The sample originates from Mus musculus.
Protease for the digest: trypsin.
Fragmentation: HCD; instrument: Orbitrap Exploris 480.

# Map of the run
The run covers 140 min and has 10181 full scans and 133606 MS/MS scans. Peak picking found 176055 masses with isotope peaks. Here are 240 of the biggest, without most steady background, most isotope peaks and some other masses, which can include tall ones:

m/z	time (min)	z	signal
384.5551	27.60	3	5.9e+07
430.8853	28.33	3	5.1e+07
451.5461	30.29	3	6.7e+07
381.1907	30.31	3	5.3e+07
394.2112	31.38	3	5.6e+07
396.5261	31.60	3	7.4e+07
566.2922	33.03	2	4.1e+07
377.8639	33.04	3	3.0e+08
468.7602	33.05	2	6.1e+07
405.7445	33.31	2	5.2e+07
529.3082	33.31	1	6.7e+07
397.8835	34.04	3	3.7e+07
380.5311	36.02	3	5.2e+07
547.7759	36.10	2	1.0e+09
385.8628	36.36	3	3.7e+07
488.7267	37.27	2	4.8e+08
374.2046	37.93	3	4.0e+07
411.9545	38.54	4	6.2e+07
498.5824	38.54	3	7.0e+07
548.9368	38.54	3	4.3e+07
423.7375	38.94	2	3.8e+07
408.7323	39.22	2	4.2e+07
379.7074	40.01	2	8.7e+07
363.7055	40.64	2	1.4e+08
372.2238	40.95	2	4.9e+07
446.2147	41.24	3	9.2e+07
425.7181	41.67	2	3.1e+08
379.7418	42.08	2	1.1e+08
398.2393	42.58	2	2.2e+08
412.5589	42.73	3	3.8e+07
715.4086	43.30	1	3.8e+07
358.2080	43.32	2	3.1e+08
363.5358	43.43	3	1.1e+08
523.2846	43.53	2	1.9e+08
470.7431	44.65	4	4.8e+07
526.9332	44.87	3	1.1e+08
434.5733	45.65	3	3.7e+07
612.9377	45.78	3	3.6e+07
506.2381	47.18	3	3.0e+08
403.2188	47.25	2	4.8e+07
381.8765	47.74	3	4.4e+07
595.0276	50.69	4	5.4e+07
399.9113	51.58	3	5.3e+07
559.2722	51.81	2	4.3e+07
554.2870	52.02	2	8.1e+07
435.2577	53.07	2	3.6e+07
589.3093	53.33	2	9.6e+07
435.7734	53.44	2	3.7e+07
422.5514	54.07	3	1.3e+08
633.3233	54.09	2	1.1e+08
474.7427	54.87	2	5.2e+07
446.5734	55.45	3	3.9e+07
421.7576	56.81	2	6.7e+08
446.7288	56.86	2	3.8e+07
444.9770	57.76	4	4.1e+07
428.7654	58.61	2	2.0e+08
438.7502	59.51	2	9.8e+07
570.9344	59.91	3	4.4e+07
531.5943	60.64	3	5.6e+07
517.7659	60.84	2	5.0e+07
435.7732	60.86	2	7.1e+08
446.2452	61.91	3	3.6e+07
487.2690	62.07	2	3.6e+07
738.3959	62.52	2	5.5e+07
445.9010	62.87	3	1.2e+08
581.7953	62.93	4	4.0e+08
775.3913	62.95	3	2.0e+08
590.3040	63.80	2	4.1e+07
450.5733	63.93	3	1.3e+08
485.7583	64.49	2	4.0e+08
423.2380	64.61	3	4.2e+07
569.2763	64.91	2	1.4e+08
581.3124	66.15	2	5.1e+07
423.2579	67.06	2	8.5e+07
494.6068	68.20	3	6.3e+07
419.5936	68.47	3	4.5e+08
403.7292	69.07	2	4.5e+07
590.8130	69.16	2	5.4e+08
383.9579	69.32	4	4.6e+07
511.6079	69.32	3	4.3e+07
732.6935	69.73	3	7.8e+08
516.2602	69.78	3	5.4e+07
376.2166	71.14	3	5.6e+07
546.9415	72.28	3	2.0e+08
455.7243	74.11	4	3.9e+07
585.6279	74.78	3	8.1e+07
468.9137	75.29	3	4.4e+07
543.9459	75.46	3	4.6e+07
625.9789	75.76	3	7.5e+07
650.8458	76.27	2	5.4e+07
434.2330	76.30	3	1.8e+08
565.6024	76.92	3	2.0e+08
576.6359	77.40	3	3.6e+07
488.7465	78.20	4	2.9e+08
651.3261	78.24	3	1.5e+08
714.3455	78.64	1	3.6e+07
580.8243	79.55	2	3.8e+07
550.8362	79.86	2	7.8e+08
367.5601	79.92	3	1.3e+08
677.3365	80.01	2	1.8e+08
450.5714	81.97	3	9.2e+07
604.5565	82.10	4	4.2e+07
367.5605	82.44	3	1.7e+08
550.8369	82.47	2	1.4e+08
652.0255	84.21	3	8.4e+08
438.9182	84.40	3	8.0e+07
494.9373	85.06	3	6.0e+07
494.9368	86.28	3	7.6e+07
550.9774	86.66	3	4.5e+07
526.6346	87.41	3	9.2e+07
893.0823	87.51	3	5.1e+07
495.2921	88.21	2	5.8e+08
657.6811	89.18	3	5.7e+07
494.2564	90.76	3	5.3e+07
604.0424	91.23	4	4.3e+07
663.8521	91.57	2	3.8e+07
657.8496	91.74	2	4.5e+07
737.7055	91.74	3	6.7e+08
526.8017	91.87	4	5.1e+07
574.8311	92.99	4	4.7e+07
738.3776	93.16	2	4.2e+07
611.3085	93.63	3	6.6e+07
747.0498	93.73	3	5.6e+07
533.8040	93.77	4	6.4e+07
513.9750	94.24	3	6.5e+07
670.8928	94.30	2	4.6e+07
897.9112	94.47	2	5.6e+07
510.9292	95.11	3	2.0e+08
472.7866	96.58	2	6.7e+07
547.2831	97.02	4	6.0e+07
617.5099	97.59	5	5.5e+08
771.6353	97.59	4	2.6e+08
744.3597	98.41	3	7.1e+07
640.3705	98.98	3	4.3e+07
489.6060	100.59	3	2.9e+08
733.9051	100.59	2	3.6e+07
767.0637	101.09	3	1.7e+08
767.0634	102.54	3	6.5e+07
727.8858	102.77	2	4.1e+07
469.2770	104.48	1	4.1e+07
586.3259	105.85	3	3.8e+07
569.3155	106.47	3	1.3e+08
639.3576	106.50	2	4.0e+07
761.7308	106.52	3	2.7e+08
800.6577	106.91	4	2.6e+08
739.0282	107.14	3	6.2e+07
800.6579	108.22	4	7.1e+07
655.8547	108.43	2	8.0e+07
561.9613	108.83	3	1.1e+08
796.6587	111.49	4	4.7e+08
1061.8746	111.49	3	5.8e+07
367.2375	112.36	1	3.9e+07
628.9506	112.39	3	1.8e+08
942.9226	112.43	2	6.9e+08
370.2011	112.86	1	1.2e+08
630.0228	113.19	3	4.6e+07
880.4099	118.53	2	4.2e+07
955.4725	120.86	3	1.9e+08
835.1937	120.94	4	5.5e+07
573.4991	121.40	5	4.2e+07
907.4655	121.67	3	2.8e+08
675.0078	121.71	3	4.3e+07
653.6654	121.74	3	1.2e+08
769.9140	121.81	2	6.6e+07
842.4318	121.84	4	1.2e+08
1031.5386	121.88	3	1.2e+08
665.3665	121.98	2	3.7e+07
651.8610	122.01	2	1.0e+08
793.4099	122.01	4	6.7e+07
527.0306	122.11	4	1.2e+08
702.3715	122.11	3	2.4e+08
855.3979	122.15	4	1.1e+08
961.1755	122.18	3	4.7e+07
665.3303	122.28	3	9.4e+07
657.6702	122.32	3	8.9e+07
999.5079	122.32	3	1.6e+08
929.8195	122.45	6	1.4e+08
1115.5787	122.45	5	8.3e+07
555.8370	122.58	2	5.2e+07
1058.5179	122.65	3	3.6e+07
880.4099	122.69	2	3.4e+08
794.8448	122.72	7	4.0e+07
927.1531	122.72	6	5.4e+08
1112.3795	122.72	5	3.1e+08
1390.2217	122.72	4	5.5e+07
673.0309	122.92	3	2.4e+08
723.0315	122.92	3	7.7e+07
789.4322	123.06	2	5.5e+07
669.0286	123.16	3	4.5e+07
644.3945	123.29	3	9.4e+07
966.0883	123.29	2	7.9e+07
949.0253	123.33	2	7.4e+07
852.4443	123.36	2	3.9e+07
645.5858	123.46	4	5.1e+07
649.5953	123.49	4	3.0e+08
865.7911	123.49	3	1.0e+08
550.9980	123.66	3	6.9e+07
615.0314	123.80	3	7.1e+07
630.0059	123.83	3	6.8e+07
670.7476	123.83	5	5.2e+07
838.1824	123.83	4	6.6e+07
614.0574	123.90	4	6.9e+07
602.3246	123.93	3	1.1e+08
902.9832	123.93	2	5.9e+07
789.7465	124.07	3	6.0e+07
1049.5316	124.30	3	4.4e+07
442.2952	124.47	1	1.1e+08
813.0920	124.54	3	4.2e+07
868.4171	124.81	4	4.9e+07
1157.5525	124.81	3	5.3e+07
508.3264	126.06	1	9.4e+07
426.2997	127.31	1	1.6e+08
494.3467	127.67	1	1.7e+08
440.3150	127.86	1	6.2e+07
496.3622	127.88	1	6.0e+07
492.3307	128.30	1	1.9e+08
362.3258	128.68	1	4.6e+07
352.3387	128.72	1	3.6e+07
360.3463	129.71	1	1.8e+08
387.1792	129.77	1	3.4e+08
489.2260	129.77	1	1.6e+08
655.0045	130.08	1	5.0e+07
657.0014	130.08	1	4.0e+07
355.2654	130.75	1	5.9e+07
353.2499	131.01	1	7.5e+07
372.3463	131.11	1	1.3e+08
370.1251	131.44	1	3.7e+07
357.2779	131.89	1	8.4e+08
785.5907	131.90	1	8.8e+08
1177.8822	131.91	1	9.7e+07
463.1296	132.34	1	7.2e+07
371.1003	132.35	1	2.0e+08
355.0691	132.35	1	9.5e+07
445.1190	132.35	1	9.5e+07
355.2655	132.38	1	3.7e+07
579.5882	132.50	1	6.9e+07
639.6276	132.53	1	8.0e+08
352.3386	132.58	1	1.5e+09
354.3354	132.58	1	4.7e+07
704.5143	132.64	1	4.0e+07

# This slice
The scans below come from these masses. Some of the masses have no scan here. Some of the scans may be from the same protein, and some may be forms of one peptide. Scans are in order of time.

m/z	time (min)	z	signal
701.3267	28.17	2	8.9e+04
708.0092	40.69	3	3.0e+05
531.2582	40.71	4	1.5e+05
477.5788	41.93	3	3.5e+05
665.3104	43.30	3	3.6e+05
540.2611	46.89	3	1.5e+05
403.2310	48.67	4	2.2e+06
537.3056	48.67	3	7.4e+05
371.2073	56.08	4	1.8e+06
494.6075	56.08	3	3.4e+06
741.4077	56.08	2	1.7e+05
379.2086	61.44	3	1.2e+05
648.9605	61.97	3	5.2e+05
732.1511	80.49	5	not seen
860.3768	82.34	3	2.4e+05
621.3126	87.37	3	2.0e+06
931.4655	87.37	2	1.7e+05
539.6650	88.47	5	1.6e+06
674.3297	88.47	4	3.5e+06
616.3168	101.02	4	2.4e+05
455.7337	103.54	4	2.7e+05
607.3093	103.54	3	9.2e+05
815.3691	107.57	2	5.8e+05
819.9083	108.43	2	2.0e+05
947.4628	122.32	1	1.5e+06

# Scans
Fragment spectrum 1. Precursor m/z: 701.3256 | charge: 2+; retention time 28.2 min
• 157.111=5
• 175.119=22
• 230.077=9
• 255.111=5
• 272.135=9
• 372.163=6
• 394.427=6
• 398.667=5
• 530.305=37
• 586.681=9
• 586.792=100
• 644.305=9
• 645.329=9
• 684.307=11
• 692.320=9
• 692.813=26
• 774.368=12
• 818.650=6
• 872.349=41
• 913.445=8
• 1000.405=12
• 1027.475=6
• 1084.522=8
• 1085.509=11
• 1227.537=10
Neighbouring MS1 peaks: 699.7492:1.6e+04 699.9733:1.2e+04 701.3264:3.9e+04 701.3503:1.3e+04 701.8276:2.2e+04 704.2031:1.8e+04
Fragment annotation: 586.792 -> y10^2 | 872.349 -> b9 | 530.305 -> y4 | 692.813 -> prec-NH3^2 | 175.119 -> y1 | 774.368 -> y6 | 1000.405 -> b10 | 1227.537 -> b12 | 230.077 -> b3 | 692.320 -> prec-H2O^2 | 272.135 -> y2-NH3 | 644.305 -> y11^2 | 645.329 -> y5 | 1084.522 -> y9-NH3 | 913.445 -> y7-NH3
Shortlist:
  GGDAGNREDQINR, high, 99%

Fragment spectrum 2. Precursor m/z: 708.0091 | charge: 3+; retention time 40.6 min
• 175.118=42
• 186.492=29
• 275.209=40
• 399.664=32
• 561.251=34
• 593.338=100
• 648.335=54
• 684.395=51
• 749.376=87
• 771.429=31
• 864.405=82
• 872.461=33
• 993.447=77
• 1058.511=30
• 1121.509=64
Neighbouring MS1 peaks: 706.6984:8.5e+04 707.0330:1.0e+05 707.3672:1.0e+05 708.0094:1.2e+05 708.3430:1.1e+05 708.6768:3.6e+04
Fragment annotation: 749.376 -> y7 | 864.405 -> y8 | 993.447 -> y9 | 1121.509 -> y11 | 648.335 -> y6 | 684.395 -> b6 | 275.209 -> y2 | 561.251 -> y11^2 | 872.461 -> b8 | 771.429 -> b7
Shortlist:
  KLEEALSTEGAEDTGNSDKK, fairly high, 90%

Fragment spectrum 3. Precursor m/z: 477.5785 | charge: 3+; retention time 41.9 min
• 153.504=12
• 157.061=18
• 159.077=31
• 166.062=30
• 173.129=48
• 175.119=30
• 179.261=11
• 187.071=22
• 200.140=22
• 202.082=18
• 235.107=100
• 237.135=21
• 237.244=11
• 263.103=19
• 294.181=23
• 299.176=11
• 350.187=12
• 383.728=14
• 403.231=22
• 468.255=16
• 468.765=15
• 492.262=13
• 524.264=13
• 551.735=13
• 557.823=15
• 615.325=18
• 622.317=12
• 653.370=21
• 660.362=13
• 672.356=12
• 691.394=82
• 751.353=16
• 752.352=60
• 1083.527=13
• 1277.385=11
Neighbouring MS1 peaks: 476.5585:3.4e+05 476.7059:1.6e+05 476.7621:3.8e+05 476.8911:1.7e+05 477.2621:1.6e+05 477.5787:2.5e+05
Fragment annotation: -
Shortlist: unidentified

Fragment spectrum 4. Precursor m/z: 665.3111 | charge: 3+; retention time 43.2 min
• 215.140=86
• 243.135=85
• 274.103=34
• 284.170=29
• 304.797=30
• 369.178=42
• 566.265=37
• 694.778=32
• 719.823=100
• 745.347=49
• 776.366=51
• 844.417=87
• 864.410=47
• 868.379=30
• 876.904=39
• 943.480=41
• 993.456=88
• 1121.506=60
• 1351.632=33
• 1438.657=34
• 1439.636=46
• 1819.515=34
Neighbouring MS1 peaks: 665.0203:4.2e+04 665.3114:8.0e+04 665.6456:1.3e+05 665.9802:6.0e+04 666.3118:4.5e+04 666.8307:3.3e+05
Against scan 2, the neutral mass is about 128.09 Da lighter. Recurring here: scan 2's y8, y9 and y11.
Fragment annotation: 719.823 -> y14^2 | 993.456 -> y9 | 215.140 -> a2 | 243.135 -> b2 | 1121.506 -> y11 | 776.366 -> y15^2 | 864.410 -> y8 | 274.103 -> int(DTG) | 1438.657 -> y14
Shortlist:
  LEEALSTEGAEDTGNSDKK, fairly high, 90%

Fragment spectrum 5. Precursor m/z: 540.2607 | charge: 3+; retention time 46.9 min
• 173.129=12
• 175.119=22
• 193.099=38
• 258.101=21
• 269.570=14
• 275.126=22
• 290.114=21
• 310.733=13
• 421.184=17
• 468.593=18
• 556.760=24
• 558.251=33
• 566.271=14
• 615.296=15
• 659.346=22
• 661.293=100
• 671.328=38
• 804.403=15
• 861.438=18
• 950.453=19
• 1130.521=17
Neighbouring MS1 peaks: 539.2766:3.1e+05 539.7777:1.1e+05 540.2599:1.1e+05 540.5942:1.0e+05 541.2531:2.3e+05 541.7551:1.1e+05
Fragment annotation: 671.328 -> y5 | 558.251 -> y4 | 556.760 -> y9-H2O^2 | 175.119 -> y1 | 1130.521 -> y9 | 421.184 -> y3 | 615.296 -> y10^2
Shortlist:
  FNQVESDKLHMDR, high, 99%

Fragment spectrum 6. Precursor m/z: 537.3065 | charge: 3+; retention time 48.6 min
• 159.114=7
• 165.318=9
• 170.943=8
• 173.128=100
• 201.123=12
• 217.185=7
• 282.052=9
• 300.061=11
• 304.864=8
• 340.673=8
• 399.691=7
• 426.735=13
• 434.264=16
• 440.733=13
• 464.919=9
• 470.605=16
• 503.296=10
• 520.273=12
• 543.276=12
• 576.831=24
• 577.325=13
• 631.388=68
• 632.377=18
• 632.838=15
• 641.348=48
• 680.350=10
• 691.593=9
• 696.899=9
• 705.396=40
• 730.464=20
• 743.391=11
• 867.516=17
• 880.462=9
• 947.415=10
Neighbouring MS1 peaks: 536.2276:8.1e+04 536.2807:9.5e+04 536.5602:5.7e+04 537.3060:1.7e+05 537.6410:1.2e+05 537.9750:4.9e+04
Fragment annotation: 173.128 -> a2 | 631.388 -> y5 | 641.348 -> y11^2 | 705.396 -> y12^2 | 576.831 -> y10^2 | 730.464 -> y6 | 867.516 -> y7 | 434.264 -> y7^2 | 632.838 -> y11-NH3^2 | 440.733 -> b8^2 | 201.123 -> b2 | 743.391 -> b7 | 880.462 -> b8
Shortlist:
  SIKELGDHVTNLRK, fairly high, 90%

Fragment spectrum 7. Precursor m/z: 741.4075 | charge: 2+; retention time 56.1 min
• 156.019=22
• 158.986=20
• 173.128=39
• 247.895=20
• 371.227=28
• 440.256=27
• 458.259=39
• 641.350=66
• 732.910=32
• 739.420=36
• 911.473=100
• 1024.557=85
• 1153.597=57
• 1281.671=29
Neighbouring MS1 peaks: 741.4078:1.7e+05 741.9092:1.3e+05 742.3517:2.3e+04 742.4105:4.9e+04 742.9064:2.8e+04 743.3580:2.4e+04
Fragment annotation: 911.473 -> y8 | 1024.557 -> y9 | 641.350 -> y11^2 | 1153.597 -> y10 | 458.259 -> b4 | 173.128 -> a2 | 739.420 -> y6 | 1281.671 -> y11 | 371.227 -> int(IKE) | 440.256 -> b4-H2O
Shortlist:
  SIKELGDHVTNLR, fairly high, 90%

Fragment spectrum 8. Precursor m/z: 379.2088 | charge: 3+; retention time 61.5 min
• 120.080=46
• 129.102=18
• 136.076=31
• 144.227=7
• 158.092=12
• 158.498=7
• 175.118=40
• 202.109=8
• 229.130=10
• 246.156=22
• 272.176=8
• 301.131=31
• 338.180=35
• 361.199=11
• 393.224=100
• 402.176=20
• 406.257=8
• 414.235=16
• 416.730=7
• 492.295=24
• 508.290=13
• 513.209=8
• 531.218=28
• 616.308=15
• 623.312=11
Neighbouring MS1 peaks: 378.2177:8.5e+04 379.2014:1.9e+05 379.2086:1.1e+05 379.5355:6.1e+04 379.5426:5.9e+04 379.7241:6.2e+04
Fragment annotation: 175.118 -> y1 | 338.180 -> y2 | 136.076 -> imm. Y | 414.235 -> b4 | 508.290 -> y4 | 158.092 -> y1-NH3 | 623.312 -> y5
Shortlist:
  KGLDVDGIYR, high, 99%
Looks chimeric with: YHTEIVFAR, charge 3, m/z 379.20; its peaks: 246.156 -> y2 | 301.131 -> b2 | 393.224 -> y3 | 402.176 -> b3 | 492.295 -> y4 | 531.218 -> b4

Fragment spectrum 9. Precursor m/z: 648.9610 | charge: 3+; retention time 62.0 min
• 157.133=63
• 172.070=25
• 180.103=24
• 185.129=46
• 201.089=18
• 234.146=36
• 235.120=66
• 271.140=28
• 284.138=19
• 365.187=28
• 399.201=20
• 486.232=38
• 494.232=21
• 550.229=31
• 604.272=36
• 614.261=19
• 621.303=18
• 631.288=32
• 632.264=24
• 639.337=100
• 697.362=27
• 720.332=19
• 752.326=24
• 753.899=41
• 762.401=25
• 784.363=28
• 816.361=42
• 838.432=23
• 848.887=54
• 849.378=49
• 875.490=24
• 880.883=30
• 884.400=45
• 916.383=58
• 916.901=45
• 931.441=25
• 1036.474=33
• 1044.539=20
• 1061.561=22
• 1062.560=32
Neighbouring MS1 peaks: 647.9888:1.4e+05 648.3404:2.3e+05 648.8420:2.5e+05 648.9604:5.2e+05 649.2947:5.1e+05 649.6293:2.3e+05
Fragment annotation: 157.133 -> a2 | 916.383 -> y15^2 | 848.887 -> y14-CH4SO^2 | 185.129 -> b2 | 884.400 -> y15-CH4SO^2 | 816.361 -> y13^2 | 880.883 -> y14^2 | 365.187 -> y3 | 784.363 -> y13-CH4SO^2 | 752.326 -> y12^2 | 494.232 -> y4 | 720.332 -> y12-CH4SO^2
Shortlist:
  LAEQAERYDEM(ox)VESMK, fairly high, 90%

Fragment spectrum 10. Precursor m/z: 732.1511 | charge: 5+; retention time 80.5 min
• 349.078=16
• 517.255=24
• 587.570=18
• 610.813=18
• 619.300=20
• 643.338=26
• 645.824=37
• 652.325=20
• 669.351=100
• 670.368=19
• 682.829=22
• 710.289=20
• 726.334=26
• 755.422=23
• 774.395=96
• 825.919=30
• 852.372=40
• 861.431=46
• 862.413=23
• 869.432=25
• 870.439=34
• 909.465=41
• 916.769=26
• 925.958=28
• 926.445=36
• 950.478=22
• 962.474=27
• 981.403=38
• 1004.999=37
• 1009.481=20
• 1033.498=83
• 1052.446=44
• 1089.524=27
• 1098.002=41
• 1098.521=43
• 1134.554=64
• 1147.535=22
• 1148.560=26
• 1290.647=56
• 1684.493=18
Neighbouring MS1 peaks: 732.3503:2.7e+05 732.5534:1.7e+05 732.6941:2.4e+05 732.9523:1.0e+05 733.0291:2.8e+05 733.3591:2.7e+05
Fragment annotation: 669.351 -> y11^2 | 1033.498 -> y19^2 | 861.431 -> y15^2 | 1052.446 -> b9 | 1098.002 -> y20^2 | 852.372 -> b7 | 981.403 -> b8 | 1004.999 -> y18^2 | 825.919 -> y14^2 | 925.958 -> y16^2 | 1089.524 -> y20-NH3^2 | 517.255 -> y13^3 | 1147.535 -> y21^2 | 710.289 -> b5
Shortlist:
  WQHEEAAEAPTLVEGSAEATPDHRNEELLAEAR, fairly high, 90%

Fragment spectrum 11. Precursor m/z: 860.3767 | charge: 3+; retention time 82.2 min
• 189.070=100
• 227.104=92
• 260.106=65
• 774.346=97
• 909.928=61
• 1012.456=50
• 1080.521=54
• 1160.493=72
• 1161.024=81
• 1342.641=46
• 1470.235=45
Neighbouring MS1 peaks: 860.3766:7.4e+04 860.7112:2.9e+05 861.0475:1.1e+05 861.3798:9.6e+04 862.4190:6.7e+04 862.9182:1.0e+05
Fragment annotation: 189.070 -> b2 | 227.104 -> int(PE) | 1160.493 -> y21^2 | 260.106 -> b3 | 909.928 -> y16^2 | 1080.521 -> y10
Shortlist:
  MGAPEAGM(ox)AEYLFDKHTLGHGDES, low, 60%
  none of these, low, 40%

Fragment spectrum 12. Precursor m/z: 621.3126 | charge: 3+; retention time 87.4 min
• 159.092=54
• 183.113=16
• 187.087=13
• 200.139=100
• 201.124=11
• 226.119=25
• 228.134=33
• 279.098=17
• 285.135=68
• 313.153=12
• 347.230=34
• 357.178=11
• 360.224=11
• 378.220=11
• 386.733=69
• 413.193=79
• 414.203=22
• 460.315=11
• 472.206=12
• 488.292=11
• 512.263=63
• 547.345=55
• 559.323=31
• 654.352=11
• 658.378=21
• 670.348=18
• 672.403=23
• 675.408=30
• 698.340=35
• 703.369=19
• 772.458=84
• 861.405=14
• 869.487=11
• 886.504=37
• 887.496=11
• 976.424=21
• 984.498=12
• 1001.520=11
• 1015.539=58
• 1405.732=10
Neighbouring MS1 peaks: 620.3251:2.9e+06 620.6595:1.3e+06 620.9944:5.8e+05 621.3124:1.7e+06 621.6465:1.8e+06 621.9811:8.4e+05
Fragment annotation: 772.458 -> y7 | 413.193 -> b3 | 386.733 -> y7^2 | 285.135 -> b2 | 512.263 -> b4 | 547.345 -> y5 | 159.092 -> imm. W | 886.504 -> y8 | 698.340 -> b5 | 347.230 -> y3 | 675.408 -> y6 | 226.119 -> int(PQ) | 658.378 -> y6-NH3 | 976.424 -> b7 | 670.348 -> a5 | 279.098 -> int(YD) | 183.113 -> int(SI-H2O) | 861.405 -> b6 | 313.153 -> int(PQS) | 984.498 -> y9-NH3 | 460.315 -> y4 | 201.124 -> int(SI) | 378.220 -> y7-NH3^2 | 1001.520 -> y9
Shortlist:
  FHQVWYDNPQSISLK, high, 99%
Looks chimeric with: NIEDVIAQGVGK, charge 2, m/z 621.84; its peaks: 228.134 -> b2 | 357.178 -> b3 | 360.224 -> y4 | 472.206 -> b4 | 559.323 -> y6 | 672.403 -> y7 | 1015.539 -> y10

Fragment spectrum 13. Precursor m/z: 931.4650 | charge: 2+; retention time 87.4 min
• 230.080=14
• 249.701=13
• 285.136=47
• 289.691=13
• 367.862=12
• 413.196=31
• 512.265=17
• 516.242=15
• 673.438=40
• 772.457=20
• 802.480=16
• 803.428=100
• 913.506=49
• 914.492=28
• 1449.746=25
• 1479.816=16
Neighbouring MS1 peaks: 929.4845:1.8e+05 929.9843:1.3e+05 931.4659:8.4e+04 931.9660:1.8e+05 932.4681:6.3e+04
Same neutral mass as scan 12, in a different charge state and at about the same time. The peaks in common include that scan's b2, b3, b4 and y7.
Fragment annotation: 285.136 -> b2 | 413.196 -> b3 | 1449.746 -> y12 | 772.457 -> y7 | 512.265 -> b4
Shortlist:
  FHQVWYDNPQSISLK, fairly high, 90%

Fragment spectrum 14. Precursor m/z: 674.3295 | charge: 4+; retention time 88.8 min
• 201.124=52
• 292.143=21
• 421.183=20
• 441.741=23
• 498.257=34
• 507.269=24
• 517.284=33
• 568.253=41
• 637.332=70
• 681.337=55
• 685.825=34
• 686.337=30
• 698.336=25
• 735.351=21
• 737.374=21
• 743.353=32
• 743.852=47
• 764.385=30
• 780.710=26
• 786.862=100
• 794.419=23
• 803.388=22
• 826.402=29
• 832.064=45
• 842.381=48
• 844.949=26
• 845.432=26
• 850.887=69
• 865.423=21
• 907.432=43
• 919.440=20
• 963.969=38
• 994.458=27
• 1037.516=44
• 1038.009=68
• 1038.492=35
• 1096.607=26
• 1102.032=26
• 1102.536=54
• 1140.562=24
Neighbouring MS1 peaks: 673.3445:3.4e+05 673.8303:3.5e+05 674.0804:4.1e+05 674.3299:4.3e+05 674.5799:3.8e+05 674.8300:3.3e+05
Fragment annotation: 786.862 -> y12^2 | 850.887 -> y13^2 | 1038.009 -> y16^2 iso1 | 681.337 -> int(PGHEFL) | 1102.536 -> y17^2 iso1 | 201.124 -> b2 | 842.381 -> b15^2 | 743.852 -> y11^2 iso1 | 832.064 -> y20^3 | 1037.516 -> y16^2 | 907.432 -> y14^2 | 568.253 -> int(PGHEF) | 963.969 -> y15^2 | 498.257 -> y3 | 685.825 -> y10^2 | 743.353 -> y11^2 | 780.710 -> y18^3 | 1102.032 -> y17^2 | 441.741 -> y6^2 | 292.143 -> int(PGH) | 421.183 -> int(PGHE)
Shortlist:
  TVPGHEFLLQSDEETELRDWHR, high, 99%

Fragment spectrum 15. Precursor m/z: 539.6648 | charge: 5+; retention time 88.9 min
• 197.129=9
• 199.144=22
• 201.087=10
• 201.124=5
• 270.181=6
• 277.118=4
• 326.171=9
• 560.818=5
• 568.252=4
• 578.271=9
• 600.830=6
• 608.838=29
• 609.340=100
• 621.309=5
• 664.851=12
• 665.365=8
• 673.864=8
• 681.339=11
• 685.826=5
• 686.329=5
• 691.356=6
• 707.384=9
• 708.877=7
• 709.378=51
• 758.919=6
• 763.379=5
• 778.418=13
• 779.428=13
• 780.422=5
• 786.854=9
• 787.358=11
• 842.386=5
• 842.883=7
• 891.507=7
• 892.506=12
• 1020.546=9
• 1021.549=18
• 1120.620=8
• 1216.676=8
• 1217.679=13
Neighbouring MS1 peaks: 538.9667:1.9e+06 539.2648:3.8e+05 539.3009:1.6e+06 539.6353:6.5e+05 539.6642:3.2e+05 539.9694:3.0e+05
The same neutral mass as scan 14, at another charge and at about the same time. The peaks in common include that scan's b2, b15^2, y10^2 and y12^2.
Fragment annotation: 787.358 -> y12^2 iso1 | 786.854 -> y12^2 | 842.883 -> b15^2 iso1 | 270.181 -> a3 | 621.309 -> b6 | 686.329 -> y10^2 iso1 | 685.826 -> y10^2 | 842.386 -> b15^2 | 201.124 -> b2
Shortlist:
  TVPGHEFLLQSDEETELRDWHR, low, 60%
  none of these, low, 40%
Looks chimeric with: VVAEPVELAQEFRK, charge 3, m/z 538.97; its peaks: 199.144 -> b2 | 707.384 -> y5 | 778.418 -> y6 | 891.507 -> y7 | 1020.546 -> y8 | 1216.676 -> y10

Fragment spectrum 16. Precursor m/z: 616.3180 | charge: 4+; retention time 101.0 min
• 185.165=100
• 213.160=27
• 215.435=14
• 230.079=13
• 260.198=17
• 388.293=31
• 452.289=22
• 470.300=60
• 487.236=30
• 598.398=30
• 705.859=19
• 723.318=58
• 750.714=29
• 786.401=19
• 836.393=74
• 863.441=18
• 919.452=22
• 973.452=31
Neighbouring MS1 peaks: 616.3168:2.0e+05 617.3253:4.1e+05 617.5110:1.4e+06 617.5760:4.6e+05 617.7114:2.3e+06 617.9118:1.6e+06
Fragment annotation: 185.165 -> a2 | 836.393 -> y7 | 723.318 -> y6 | 973.452 -> y8 | 487.236 -> y8^2 | 750.714 -> y20^3 | 213.160 -> b2 | 786.401 -> y14^2 | 230.079 -> int(ND)
Shortlist:
  LVNDLAHQLAISDVHLSMENSR, low, 60%
  none of these, low, 40%

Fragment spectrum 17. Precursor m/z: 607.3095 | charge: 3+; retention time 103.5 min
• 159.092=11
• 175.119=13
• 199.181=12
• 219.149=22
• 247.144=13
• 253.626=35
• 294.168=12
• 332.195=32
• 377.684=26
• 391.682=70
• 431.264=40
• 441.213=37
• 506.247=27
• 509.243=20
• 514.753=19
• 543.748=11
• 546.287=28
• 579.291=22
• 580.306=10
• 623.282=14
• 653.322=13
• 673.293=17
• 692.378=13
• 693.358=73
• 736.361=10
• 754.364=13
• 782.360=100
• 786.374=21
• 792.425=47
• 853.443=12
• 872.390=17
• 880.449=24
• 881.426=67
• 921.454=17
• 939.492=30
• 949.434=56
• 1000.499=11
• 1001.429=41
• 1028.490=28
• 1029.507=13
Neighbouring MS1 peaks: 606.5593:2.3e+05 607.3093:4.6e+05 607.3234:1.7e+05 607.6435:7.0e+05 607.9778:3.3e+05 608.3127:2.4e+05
Fragment annotation: 782.360 -> b6 | 693.358 -> y6 | 391.682 -> b6^2 | 881.426 -> b7 | 792.425 -> y7 | 431.264 -> y4 | 441.213 -> b7^2 | 253.626 -> b4^2 | 332.195 -> y3 | 939.492 -> y8 | 546.287 -> y5 | 1028.490 -> b8 | 506.247 -> b4 | 219.149 -> int(VF-CO) | 509.243 -> int(FVFD) | 514.753 -> b8^2 | 653.322 -> b5 | 247.144 -> int(VF) | 754.364 -> a6 | 294.168 -> b2 | 1000.499 -> a8 | 736.361 -> b12-NH3^2
Shortlist:
  HRPDFEVFVFDVGQK, high, 99%

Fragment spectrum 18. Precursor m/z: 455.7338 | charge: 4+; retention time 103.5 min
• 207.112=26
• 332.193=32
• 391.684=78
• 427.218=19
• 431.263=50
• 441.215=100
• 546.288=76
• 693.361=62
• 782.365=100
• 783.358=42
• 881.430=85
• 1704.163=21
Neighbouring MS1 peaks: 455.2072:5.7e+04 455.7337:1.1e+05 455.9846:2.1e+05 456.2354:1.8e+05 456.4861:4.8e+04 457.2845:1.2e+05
Same neutral mass as scan 17, in a different charge state and at about the same time. The peaks in common include that scan's b6, b6^2, b7, b7^2, y3, y4, y5 and y6.
Fragment annotation: 782.365 -> b6 | 441.215 -> b7^2 | 881.430 -> b7 | 391.684 -> b6^2 | 546.288 -> y5 | 693.361 -> y6 | 431.263 -> y4 | 332.193 -> y3
Shortlist:
  HRPDFEVFVFDVGQK, fairly high, 90%

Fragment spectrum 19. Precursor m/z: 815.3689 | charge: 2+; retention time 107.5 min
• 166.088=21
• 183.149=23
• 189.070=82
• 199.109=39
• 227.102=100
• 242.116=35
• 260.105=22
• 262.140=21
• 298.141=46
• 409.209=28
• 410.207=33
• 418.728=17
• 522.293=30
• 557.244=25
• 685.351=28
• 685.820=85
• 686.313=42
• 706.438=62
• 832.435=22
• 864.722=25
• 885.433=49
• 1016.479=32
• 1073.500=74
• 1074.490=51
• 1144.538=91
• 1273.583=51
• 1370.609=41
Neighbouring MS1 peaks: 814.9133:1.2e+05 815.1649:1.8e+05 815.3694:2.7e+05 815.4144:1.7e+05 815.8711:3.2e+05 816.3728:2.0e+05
Fragment annotation: 227.102 -> int(PE) | 1144.538 -> y10 | 685.820 -> y12^2 | 189.070 -> b2 | 1073.500 -> y9 | 1273.583 -> y11 | 885.433 -> y7 | 298.141 -> int(APE) | 199.109 -> int(PE-CO) | 1016.479 -> y8 | 522.293 -> y4 | 685.351 -> y5 | 409.209 -> y3 | 557.244 -> b6 | 260.105 -> b3 | 262.140 -> y2
Shortlist:
  MGAPEAGMAEYLFDK, high, 99%

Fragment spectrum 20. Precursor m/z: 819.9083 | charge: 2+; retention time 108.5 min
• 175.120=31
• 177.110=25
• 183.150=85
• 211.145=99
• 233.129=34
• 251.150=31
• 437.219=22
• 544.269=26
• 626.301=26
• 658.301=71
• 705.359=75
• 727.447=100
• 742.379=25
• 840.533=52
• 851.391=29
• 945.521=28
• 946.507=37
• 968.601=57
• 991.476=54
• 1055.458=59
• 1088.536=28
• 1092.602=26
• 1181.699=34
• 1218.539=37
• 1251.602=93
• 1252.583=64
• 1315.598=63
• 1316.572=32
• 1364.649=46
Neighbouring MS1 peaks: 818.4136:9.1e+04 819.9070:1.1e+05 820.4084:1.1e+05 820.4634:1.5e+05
Fragment annotation: 211.145 -> b2 | 1251.602 -> y11-CH4SO | 183.150 -> a2 | 658.301 -> y11^2 | 1315.598 -> y11 | 991.476 -> y9-CH4SO | 1218.539 -> y10 | 946.507 -> b9 | 175.120 -> y1 | 851.391 -> y7 | 626.301 -> y11-CH4SO^2
Shortlist:
  LPLPYGFSAM(ox)QGWR, high, 99%

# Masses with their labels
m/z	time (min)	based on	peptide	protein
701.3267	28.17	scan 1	GGDAGNREDQINR	Rpl7
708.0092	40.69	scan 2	KLEEALSTEGAEDTGNSDKK	Ppm1g
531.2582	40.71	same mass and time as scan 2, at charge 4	KLEEALSTEGAEDTGNSDKK	Ppm1g
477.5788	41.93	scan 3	no label	-
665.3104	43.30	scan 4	LEEALSTEGAEDTGNSDKK	Ppm1g
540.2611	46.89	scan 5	FNQVESDKLHMDR	Galnt2
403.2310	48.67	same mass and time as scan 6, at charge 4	SIKELGDHVTNLRK	Fth1
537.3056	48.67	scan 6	SIKELGDHVTNLRK	Fth1
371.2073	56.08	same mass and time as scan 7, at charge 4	SIKELGDHVTNLR	Fth1
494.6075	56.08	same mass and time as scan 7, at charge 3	SIKELGDHVTNLR	Fth1
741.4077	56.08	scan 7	SIKELGDHVTNLR	Fth1
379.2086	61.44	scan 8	KGLDVDGIYR	Arhgap9
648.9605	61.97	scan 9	LAEQAERYDEM(ox)VESMK	Ywhae
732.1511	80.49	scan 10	WQHEEAAEAPTLVEGSAEATPDHRNEELLAEAR	Drp2
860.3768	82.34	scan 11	MGAPEAGM(ox)AEYLFDKHTLGHGDES (uncertain)	Fth1, if the peptide is right
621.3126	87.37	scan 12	FHQVWYDNPQSISLK	Ctbs
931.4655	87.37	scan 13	FHQVWYDNPQSISLK	Ctbs
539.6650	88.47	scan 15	TVPGHEFLLQSDEETELRDWHR (uncertain)	Arhgap9, if the peptide is right
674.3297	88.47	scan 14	TVPGHEFLLQSDEETELRDWHR	Arhgap9
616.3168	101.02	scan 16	LVNDLAHQLAISDVHLSMENSR (uncertain)	Drp2, if the peptide is right
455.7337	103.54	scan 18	HRPDFEVFVFDVGQK	Ctbs
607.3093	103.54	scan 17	HRPDFEVFVFDVGQK	Ctbs
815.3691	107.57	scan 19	MGAPEAGMAEYLFDK	Fth1
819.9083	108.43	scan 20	LPLPYGFSAM(ox)QGWR	Ppm1g
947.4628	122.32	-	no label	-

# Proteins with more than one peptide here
- Scans 2, 4 and 20: 3 peptides of Protein phosphatase 1G (Ppm1g, Q61074). These scans cover residues 23-36 and 518-537 of its 542 residues.
- Scans 6, 7 and 19: 3 peptides of Ferritin heavy chain (Fth1, P09528). These scans cover residues 145-173 of its 182 residues. Scan 11 may belong here too.
- Scans 8 and 14: 2 peptides of ArhGAP9 (Arhgap9, Q1HDU4). These scans cover residues 320-341 and 467-476 of its 648 residues. Scan 15 may belong here too.
- Scans 12, 13, 17 and 18: 2 peptides of Di-N-acetylchitobiase (Ctbs, Q8R242). These scans cover residues 38-52 and 309-323 of its 366 residues.